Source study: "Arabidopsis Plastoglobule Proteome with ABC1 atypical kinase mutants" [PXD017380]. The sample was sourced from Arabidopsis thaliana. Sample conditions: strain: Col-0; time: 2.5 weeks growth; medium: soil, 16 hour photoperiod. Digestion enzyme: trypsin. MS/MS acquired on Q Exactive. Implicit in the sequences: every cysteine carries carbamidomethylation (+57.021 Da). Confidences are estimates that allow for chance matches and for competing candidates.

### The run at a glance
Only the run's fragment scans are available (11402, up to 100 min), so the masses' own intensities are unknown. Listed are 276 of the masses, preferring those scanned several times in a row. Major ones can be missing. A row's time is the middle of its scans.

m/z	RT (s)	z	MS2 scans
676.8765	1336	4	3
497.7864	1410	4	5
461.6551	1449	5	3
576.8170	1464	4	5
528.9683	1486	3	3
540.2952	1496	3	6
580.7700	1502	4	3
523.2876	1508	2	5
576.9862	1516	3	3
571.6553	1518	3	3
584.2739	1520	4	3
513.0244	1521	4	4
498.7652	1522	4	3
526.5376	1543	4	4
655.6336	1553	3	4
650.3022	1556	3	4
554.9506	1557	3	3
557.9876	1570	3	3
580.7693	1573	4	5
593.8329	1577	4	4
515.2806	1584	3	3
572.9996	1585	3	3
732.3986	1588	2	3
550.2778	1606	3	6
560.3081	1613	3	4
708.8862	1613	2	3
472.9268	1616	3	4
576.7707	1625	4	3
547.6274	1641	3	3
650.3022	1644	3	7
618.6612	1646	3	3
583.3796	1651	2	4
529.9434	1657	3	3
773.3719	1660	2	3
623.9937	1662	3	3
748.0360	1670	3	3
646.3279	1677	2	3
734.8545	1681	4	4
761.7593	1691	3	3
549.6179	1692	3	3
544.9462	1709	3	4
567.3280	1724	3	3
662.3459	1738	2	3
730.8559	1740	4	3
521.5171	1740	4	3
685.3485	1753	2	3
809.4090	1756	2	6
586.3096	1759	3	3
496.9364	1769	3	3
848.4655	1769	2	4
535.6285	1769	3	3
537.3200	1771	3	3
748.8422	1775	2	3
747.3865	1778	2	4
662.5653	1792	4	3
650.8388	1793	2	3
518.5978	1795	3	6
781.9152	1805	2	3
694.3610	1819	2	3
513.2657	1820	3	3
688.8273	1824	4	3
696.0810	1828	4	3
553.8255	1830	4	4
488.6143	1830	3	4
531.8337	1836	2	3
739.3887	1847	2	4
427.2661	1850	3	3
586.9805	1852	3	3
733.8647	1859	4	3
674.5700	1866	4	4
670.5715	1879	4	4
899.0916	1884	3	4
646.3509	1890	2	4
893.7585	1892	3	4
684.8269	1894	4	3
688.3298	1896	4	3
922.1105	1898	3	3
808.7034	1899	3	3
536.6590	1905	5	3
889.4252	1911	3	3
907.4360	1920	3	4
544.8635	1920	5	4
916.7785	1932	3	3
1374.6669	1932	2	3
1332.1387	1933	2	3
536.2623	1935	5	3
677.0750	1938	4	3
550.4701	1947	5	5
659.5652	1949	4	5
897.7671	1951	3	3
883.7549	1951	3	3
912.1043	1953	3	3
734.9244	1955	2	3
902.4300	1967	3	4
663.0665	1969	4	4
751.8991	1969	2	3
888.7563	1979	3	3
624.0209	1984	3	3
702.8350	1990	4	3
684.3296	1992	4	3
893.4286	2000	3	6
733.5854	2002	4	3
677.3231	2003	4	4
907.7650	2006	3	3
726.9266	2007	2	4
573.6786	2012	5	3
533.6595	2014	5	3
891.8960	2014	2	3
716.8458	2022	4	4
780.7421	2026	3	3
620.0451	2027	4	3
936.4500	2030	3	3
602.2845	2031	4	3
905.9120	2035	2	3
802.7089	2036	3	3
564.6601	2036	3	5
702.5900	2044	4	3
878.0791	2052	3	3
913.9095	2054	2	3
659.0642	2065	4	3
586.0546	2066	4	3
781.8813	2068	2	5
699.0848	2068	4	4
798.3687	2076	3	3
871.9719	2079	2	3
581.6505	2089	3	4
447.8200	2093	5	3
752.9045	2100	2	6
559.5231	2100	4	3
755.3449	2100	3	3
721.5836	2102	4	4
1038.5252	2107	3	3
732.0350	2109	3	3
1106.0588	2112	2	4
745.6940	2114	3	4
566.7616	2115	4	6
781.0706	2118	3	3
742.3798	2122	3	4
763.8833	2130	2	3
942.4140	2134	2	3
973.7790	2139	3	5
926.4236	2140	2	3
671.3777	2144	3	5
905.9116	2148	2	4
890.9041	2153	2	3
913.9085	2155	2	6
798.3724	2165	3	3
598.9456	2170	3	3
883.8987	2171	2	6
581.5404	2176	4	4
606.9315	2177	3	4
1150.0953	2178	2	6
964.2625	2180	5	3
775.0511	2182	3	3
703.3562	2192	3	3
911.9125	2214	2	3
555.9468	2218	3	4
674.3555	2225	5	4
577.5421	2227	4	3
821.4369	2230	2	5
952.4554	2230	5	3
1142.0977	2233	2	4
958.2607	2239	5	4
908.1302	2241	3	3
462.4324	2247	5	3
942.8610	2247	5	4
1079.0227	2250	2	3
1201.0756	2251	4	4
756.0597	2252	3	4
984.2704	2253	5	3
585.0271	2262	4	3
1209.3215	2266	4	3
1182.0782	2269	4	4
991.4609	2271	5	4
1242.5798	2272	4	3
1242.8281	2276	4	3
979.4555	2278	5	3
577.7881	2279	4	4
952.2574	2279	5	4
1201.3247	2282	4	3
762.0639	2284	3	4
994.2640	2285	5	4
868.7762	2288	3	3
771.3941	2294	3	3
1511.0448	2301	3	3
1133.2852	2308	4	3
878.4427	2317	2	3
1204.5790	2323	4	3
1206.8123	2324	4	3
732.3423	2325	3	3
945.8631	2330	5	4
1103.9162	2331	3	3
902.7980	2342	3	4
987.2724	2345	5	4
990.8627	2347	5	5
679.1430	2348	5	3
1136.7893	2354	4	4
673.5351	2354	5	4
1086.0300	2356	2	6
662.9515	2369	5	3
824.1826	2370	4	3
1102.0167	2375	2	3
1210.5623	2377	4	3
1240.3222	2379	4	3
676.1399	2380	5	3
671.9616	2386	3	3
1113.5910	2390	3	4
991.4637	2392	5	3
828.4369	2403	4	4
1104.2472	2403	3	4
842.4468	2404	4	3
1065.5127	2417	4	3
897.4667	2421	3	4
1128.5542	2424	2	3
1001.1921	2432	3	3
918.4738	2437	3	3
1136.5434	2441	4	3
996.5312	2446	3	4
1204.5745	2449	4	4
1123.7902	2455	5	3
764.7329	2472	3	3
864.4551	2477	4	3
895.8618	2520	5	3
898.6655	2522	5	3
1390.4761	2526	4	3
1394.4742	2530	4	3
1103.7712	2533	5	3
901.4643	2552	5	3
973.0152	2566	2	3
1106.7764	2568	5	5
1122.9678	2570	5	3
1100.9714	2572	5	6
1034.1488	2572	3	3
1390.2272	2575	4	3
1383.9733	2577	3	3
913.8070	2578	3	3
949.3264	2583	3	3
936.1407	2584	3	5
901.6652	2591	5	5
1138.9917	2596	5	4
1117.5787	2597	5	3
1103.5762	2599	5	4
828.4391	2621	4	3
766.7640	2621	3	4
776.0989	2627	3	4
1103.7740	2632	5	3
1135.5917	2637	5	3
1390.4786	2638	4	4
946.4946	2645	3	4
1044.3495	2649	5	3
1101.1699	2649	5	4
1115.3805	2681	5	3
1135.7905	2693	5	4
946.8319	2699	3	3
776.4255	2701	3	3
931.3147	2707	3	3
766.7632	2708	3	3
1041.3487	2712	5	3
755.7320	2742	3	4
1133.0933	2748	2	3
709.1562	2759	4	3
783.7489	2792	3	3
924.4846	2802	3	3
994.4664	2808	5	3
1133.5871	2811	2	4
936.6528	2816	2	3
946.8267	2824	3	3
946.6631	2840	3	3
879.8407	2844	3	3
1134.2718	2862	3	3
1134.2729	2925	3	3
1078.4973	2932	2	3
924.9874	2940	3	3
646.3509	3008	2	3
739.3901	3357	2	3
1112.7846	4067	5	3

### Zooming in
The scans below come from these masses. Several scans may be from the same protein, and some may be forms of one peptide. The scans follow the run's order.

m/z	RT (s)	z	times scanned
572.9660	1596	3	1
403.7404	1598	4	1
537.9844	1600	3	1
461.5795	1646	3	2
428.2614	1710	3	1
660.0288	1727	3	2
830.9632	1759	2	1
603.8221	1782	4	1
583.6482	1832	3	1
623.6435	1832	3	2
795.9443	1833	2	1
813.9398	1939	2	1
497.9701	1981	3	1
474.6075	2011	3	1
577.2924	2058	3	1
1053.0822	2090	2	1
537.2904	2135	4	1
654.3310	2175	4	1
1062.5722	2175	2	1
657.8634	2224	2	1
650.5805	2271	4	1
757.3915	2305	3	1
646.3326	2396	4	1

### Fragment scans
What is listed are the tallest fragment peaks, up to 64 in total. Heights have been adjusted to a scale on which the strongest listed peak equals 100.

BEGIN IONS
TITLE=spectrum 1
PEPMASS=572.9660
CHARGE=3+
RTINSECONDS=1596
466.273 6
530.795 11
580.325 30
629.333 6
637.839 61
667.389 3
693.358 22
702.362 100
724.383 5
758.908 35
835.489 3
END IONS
Call: ELAEMGLDRIAWGQK (0.60)
Fragment annotation:
637.84	y11^2
702.36	y12^2
693.36	b12^2
629.33	y11-NH3^2

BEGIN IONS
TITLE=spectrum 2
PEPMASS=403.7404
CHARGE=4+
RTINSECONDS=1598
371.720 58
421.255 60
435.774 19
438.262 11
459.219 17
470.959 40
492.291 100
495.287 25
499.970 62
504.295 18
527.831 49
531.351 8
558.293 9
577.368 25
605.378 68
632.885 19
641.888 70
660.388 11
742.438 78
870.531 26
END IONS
Call: NSKEVALKHLAFVR (0.99)
Fragment annotation:
421.26	y3
492.29	y4
605.38	y5
742.44	y6
371.72	y6^2
870.53	y7
435.77	y7^2
527.83	y9^2
577.37	y10^2
641.89	y11^2
470.96	y12^3
499.97	y13^3
459.22	b4
558.29	b5
504.30	b9^2
632.89	y11-H2O^2
495.29	b9-H2O^2

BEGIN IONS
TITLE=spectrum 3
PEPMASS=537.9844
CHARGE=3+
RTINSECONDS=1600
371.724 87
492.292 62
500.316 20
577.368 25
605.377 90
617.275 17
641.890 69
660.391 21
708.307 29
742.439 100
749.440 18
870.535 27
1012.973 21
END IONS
The same neutral mass as scan 2, at another charge and at about the same time. Shared peaks include that scan's y4, y5, y6, y6^2, y7, y10^2 and y11^2.
Call: NSKEVALKHLAFVR (0.99)
Fragment annotation:
492.29	y4
605.38	y5
742.44	y6
371.72	y6^2
870.54	y7
577.37	y10^2
641.89	y11^2
749.44	y13^2

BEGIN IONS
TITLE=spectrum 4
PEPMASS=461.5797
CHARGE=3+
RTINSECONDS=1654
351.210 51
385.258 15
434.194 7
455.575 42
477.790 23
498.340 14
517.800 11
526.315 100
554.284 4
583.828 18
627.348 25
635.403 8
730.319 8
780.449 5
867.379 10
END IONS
Call: ESDPYRHLLPR (0.99)
Fragment annotation:
385.26	y3
498.34	y4
635.40	y5
477.79	y7^2
526.32	y8^2
351.21	y8^3
583.83	y9^2
627.35	y10^2
517.80	y8-NH3^2
730.32	b6-H2O
867.38	b7-H2O
434.19	b7-H2O^2
455.58	precursor-H2O^3
554.28	internal PYRH

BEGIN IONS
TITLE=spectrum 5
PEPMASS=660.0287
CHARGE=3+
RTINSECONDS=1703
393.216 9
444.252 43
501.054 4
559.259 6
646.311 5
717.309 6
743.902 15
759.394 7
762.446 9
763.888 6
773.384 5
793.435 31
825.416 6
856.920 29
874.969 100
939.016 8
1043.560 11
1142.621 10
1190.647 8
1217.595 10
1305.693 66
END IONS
Call: TKYVIRPYTPISDPEAK (0.99)
Fragment annotation:
444.25	y4
646.31	y6
759.39	y7
1217.60	y11
743.90	y13^2
793.44	y14^2
874.97	y15^2
939.02	y16^2
393.22	b3

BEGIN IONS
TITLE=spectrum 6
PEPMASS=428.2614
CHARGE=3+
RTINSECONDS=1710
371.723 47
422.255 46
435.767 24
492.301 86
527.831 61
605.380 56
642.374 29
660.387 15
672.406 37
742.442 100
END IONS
Relative to scan 3, the neutral mass is about 329.17 Da lighter. Shared peaks include scan 3's y4, y5, y6 and y6^2.
Call: EVALKHLAFVR (0.99)
Fragment annotation:
492.30	y4
605.38	y5
742.44	y6
371.72	y6^2
435.77	y7^2
527.83	y9^2
660.39	b6-H2O
422.26	precursor-H2O^3

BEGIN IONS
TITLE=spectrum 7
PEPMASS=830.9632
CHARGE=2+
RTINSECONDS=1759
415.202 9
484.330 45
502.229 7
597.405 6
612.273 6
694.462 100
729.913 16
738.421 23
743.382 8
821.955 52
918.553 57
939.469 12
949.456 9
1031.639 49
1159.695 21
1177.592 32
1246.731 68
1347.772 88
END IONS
Call: NAQTSQLSHPLPVLR (0.99)
Fragment annotation:
484.33	y4
597.41	y5
694.46	y6
918.55	y8
1031.64	y9
1159.70	y10
1246.73	y11
1347.77	y12
738.42	y13^2
502.23	b5
1177.59	b11
729.91	y13-NH3^2
612.27	b6-H2O
949.46	b9-H2O
821.96	precursor-H2O^2

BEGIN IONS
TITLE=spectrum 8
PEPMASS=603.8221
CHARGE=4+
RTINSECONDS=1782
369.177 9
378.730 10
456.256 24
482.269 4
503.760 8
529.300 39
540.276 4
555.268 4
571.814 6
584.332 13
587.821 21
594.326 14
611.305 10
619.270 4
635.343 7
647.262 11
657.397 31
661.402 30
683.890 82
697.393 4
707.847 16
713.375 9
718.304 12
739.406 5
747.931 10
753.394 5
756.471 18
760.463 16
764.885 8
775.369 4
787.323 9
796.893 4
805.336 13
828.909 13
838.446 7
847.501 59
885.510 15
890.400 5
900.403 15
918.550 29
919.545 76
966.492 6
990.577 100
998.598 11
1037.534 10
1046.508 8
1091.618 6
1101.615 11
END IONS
Call: M[+15.9949]SQHFASLKPGDVLEVKGPVEK (0.90)
Fragment annotation:
529.30	y5
657.40	y6
756.47	y7
378.73	y7^2
885.51	y8
998.60	y9
683.89	y13^2
456.26	y13^3
747.93	y14^2
647.26	b5
718.30	b6
805.34	b7
1046.51	b9
707.85	b13^2
828.91	b15^2
739.41	y14-NH3^2
787.32	b7-H2O
900.40	b8-H2O
619.27	a5
587.82	precursor-CH4SO^4
369.18	internal PGDV
611.31	internal PGDVLE

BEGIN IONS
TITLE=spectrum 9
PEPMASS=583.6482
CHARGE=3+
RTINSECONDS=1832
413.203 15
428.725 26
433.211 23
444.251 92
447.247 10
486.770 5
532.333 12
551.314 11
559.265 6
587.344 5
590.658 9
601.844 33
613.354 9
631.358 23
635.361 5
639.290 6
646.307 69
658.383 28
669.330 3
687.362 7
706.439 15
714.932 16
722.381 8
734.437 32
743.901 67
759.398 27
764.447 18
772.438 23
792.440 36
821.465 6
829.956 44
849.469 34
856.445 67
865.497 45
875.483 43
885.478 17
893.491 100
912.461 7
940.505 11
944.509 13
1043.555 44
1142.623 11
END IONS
Relative to scan 5, the neutral mass is about 229.14 Da lighter. Shared peaks include scan 5's y4, y6, y7 and y13^2.
Call: YVIRPYTPISDPEAK (0.99)
Fragment annotation:
444.25	y4
559.27	y5
646.31	y6
759.40	y7
856.45	y8
428.73	y8^2
687.36	y12^2
743.90	y13^2
532.33	b4
792.44	b6
893.49	b7
447.25	b7^2
875.48	b7-H2O
486.77	b8-H2O^2
764.45	a6
865.50	a7
413.20	internal PISD

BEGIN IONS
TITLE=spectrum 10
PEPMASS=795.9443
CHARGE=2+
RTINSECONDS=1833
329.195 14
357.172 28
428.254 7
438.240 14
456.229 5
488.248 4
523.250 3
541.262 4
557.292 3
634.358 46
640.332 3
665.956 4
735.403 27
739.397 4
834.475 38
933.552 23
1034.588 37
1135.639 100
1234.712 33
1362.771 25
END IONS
Call: VEGAVTTVVTPVYQK (0.99)
Fragment annotation:
438.24	y3
634.36	y5
735.40	y6
834.48	y7
933.55	y8
1034.59	y9
1135.64	y10
1234.71	y11
1362.77	y13
357.17	b4
557.29	b6
640.33	b7-H2O
739.40	b8-H2O
488.25	internal PVYQ

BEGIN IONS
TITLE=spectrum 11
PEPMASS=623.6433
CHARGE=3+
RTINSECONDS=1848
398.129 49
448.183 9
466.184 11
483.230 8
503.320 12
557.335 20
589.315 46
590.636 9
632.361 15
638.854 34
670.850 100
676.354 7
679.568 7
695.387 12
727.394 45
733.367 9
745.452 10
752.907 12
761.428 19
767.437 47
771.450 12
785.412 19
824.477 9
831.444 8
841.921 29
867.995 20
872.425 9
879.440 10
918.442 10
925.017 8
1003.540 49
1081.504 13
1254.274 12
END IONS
Call: EGNDLYREM[+15.9949]IESGVIK (0.90)
Fragment annotation:
503.32	y5
632.36	y6
745.45	y7
589.32	y10^2
670.85	y11^2
727.39	y12^2
841.92	y14^2
638.85	y11-CH4SO^2
695.39	y12-CH4SO^2
398.13	b4-H2O

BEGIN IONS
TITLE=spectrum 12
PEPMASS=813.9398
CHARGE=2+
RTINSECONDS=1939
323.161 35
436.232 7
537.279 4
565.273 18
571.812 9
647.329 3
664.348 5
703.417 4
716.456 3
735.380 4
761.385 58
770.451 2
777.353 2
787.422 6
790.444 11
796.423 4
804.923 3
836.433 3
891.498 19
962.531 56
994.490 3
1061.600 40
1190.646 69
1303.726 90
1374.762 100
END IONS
Call: NHALEVATSSLASVAR picked at isotope +1 (0.90)
Fragment annotation:
703.42	y7
790.44	y8
891.50	y9
962.53	y10
1061.60	y11
1190.65	y12
1303.73	y13
1374.76	y14
436.23	b4
565.27	b5
664.35	b6
735.38	b7
836.43	b8
537.28	a5
804.92	precursor-NH3^2

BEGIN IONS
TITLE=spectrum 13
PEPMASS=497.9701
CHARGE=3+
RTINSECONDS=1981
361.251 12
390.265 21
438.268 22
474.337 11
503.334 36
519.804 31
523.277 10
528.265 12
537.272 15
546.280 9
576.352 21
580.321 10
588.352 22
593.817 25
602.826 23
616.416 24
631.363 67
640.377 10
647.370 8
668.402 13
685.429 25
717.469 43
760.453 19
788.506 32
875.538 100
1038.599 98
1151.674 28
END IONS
Call: VLQLYSATILSKR (0.99)
Fragment annotation:
503.33	y4
616.42	y5
717.47	y6
788.51	y7
875.54	y8
438.27	y8^2
1038.60	y9
519.80	y9^2
1151.67	y10
576.35	y10^2
640.38	y11^2
631.36	y11-H2O^2

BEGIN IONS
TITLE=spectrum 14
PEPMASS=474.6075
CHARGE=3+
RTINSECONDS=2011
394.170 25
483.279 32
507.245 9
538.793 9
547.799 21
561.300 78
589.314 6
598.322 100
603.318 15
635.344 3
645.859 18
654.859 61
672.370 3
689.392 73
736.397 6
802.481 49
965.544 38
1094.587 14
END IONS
Call: ILTEYLKGIESR (0.99)
Fragment annotation:
561.30	y5
689.39	y6
802.48	y7
965.54	y8
483.28	y8^2
1094.59	y9
547.80	y9^2
598.32	y10^2
654.86	y11^2
672.37	y6-NH3
538.79	y9-H2O^2
589.31	y10-H2O^2
645.86	y11-H2O^2
507.25	internal LTEY

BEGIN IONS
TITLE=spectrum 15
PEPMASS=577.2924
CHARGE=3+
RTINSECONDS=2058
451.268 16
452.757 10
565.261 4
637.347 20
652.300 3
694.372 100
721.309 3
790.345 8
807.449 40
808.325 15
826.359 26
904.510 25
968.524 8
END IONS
Call: SYDKASSSPLGWYIR (0.99)
Fragment annotation:
451.27	y3
637.35	y4
694.37	y5
807.45	y6
904.51	y7
452.76	y7^2
565.26	b5
652.30	b6
826.36	b8
721.31	b7-H2O

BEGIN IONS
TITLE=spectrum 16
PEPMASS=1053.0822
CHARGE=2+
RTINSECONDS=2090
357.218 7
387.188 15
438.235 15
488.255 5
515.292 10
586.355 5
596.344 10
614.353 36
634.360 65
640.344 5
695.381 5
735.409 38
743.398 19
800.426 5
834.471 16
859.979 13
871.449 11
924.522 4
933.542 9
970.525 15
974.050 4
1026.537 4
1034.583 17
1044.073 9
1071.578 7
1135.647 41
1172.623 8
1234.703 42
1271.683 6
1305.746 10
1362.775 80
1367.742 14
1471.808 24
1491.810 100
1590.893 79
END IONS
Relative to scan 10, the neutral mass is about 514.28 Da heavier. Shared peaks include scan 10's y5, y6, y7, y8, y9, y10, y11 and y13. Moved by the same mass: scan 10's b4 to 871.45 (b9 here), b6 to 1071.58 (b11 here).
Call: SAVEKVEGAVTTVVTPVYQK (0.99)
Fragment annotation:
438.24	y3
634.36	y5
735.41	y6
834.47	y7
933.54	y8
1034.58	y9
1135.65	y10
1234.70	y11
1305.75	y12
1362.78	y13
1491.81	y14
1590.89	y15
859.98	y16^2
924.52	y17^2
974.05	y18^2
387.19	b4
515.29	b5
614.35	b6
743.40	b7
800.43	b8
871.45	b9
970.53	b10
1071.58	b11
1172.62	b12
1271.68	b13
1471.81	b15
596.34	b6-H2O
586.36	a6
1044.07	precursor-H2O^2
488.26	internal PVYQ

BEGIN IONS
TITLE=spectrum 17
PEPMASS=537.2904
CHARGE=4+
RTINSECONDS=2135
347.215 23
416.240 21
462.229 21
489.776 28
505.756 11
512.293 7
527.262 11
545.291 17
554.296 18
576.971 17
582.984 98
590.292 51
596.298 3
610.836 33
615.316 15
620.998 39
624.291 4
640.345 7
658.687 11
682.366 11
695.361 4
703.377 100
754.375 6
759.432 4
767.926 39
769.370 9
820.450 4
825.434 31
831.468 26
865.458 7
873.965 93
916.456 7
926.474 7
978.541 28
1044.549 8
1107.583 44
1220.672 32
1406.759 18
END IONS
Call: TALNPDKWLEFKLQDTAR (0.99)
Fragment annotation:
462.23	y4
590.29	y5
703.38	y6
831.47	y7
416.24	y7^2
978.54	y8
489.78	y8^2
1107.58	y9
554.30	y9^2
1220.67	y10
610.84	y10^2
1406.76	y11
767.93	y12^2
512.29	y12^3
825.43	y13^2
873.97	y14^2
582.98	y14^3
621.00	y15^3
658.69	y16^3
682.37	y17^3
926.47	b8
545.29	y9-H2O^2
695.36	y11-NH3^2
865.46	y14-NH3^2
527.26	internal PDKW
640.35	internal PDKWL

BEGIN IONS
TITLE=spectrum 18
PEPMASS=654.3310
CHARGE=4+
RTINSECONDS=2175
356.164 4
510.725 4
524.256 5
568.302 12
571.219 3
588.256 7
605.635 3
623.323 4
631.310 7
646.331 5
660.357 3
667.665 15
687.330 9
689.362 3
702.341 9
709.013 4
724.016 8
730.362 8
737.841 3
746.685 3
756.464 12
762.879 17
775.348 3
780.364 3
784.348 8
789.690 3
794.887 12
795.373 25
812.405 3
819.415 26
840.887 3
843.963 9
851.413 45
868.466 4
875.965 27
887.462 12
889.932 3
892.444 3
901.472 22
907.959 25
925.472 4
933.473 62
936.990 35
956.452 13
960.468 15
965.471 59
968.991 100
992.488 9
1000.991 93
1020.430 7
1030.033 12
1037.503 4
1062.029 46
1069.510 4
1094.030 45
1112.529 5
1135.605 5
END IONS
Call: VINTWADIINRANLGM[+15.9949]EVM[+15.9949]HER (0.90)
Fragment annotation:
588.26	y4
687.33	y5
1020.43	y8
510.73	y8^2
737.84	y12^2
851.41	y14^2
907.96	y15^2
605.64	y15^3
965.47	y16^2
1000.99	y17^2
667.67	y17^3
1094.03	y18^2
524.26	y4-CH4SO
1069.51	y9-CH4SO
819.42	y14-CH4SO^2
875.97	y15-CH4SO^2
933.47	y16-CH4SO^2
956.45	y16-H2O^2
968.99	y17-CH4SO^2
992.49	y17-NH3^2
1062.03	y18-CH4SO^2

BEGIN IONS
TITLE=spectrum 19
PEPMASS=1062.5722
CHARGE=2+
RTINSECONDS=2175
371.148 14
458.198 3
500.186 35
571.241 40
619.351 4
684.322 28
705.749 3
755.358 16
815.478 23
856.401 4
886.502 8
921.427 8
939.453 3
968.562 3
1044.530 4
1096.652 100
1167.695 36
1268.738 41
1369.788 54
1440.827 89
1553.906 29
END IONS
Call: [+42.0106]-AGEAEALATTAPLAPVTSQRK (0.90)
Fragment annotation:
619.35	y5
815.48	y7
886.50	y8
1096.65	y10
1167.70	y11
1268.74	y12
1369.79	y13
1440.83	y14
1553.91	y15
571.24	b6
684.32	b7
755.36	b8
856.40	b9
939.45	b10-H2O

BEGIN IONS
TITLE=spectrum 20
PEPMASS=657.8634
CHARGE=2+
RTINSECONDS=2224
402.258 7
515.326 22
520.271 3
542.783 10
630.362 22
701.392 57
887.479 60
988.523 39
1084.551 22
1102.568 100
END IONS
Call: VINTWADIINR (0.99)
Fragment annotation:
515.33	y4
630.36	y5
701.39	y6
887.48	y7
988.52	y8
1102.57	y9
1084.55	y9-H2O
542.78	y9-H2O^2

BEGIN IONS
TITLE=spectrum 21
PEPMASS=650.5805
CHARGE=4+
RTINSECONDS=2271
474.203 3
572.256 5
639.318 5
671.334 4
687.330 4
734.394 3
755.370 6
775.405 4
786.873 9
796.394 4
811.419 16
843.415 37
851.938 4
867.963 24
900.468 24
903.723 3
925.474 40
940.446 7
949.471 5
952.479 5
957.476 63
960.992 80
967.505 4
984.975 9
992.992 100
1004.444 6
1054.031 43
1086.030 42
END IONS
Call: VINTWADIINRANLGM[+15.9949]EVMHER picked at isotope +1 (0.65) or VINTWADIINRANLGMEVM[+15.9949]HER picked at isotope +1 (0.15)
Fragment annotation under the best match:
572.26	y4
671.33	y5
474.20	y7^2
1004.44	y8
786.87	y13^2
843.42	y14^2
957.48	y16^2
992.99	y17^2
1086.03	y18^2
811.42	y14-CH4SO^2
925.47	y16-CH4SO^2
960.99	y17-CH4SO^2
1054.03	y18-CH4SO^2

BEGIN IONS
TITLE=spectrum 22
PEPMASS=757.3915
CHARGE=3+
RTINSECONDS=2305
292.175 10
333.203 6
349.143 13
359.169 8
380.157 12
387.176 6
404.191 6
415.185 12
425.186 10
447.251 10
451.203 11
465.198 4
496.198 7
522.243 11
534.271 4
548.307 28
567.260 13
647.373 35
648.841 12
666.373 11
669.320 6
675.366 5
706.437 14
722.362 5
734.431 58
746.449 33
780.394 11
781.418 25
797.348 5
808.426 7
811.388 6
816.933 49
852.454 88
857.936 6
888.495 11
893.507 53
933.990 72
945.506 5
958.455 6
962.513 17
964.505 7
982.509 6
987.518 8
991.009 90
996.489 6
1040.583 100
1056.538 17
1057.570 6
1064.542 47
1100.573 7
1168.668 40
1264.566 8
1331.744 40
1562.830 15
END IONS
Call: AAFNYAATEYKFFVVTNSVK (0.99)
Fragment annotation:
447.25	y4
548.31	y5
647.37	y6
746.45	y7
893.51	y8
1040.58	y9
1168.67	y10
1331.74	y11
666.37	y11^2
781.42	y13^2
816.93	y14^2
852.45	y15^2
933.99	y16^2
991.01	y17^2
1064.54	y18^2
404.19	b4
567.26	b5
808.43	y14-NH3^2
982.51	y17-NH3^2
425.19	internal FNY
465.20	internal ATEY

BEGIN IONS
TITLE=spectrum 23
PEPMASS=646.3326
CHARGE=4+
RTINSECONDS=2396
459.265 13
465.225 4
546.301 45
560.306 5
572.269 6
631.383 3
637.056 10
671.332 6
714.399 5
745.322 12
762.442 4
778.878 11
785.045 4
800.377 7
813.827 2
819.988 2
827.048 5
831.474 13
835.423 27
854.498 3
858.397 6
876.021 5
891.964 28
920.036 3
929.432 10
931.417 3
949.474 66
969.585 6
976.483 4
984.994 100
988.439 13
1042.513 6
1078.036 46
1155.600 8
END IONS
Compared with scan 18, the neutral mass is about 31.99 Da lighter. Shifted by that mass, divided by the ion's charge: that scan's y8 to 988.44, y14^2 to 835.42, y16^2 to 949.47, y17^2 to 984.99, y18^2 to 1078.04.
Call: VINTWADIINRANLGMEVMHER (0.90)
Fragment annotation:
572.27	y4
671.33	y5
800.38	y6
931.42	y7
988.44	y8
778.88	y13^2
835.42	y14^2
949.47	y16^2
984.99	y17^2
1078.04	y18^2
976.48	y17-NH3^2

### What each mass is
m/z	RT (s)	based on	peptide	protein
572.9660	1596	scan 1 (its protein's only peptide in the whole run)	ELAEMGLDRIAWGQK (uncertain)	SGS3, if the peptide is right (rests on one peptide)
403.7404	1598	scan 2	NSKEVALKHLAFVR	At1g67360
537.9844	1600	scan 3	NSKEVALKHLAFVR	At1g67360
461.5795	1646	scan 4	ESDPYRHLLPR	PES2
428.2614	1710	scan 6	EVALKHLAFVR	At1g67360
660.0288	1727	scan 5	TKYVIRPYTPISDPEAK	CBR2
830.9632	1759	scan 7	NAQTSQLSHPLPVLR	PGM48
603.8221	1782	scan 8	M[+15.9949]SQHFASLKPGDVLEVKGPVEK	CBR2
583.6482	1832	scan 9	YVIRPYTPISDPEAK	CBR2
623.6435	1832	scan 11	EGNDLYREM[+15.9949]IESGVIK	At5g08670 (or a close relative)
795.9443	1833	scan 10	VEGAVTTVVTPVYQK	At1g67360
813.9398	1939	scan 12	NHALEVATSSLASVAR picked at isotope +1	-
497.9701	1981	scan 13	VLQLYSATILSKR	Uncharacterized protein (A0A654EUS8)
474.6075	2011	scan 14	ILTEYLKGIESR	Uncharacterized protein (A0A654EUS8)
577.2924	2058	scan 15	SYDKASSSPLGWYIR	PGM48
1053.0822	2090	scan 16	SAVEKVEGAVTTVVTPVYQK	At1g67360
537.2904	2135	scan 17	TALNPDKWLEFKLQDTAR	CBR2
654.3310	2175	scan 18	VINTWADIINRANLGM[+15.9949]EVM[+15.9949]HER	psbA
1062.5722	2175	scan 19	[+42.0106]-AGEAEALATTAPLAPVTSQRK	PXG3
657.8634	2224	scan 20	VINTWADIINR	psbA
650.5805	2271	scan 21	VINTWADIINRANLGM[+15.9949]EVMHER picked at isotope +1 (site uncertain)	psbA
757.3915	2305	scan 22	AAFNYAATEYKFFVVTNSVK	At1g67360
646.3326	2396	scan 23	VINTWADIINRANLGMEVMHER	psbA

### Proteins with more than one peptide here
- Scans 2, 3, 6, 10, 16 and 22: 5 peptides of REF/SRPP-like protein At1g67360 (At1g67360, Q9FYF7). These scans cover residues 7-20, 46-65 and 128-147 of its 240 residues.
- Scans 5, 8, 9 and 17: 4 peptides of NADH-cytochrome b5 reductase-like protein (CBR2, P83291). These scans cover residues 71-88, 128-144 and 159-180 of its 328 residues.
- Scans 7 and 15: 2 peptides of Plastoglobule-localized metallopeptidase 48, chloroplastic (PGM48, Q9LSC4). These scans cover residues 286-315 of its 344 residues.
- Scans 13 and 14: 2 peptides of Uncharacterized protein (At2g21385, A0A654EUS8). These scans cover residues 226-238 and 309-320 of its 330 residues.
- Scans 18, 20, 21 and 23: 2 peptides of Photosystem II protein D1 (psbA, P83755). These scans cover residues 313-334 of its 353 residues.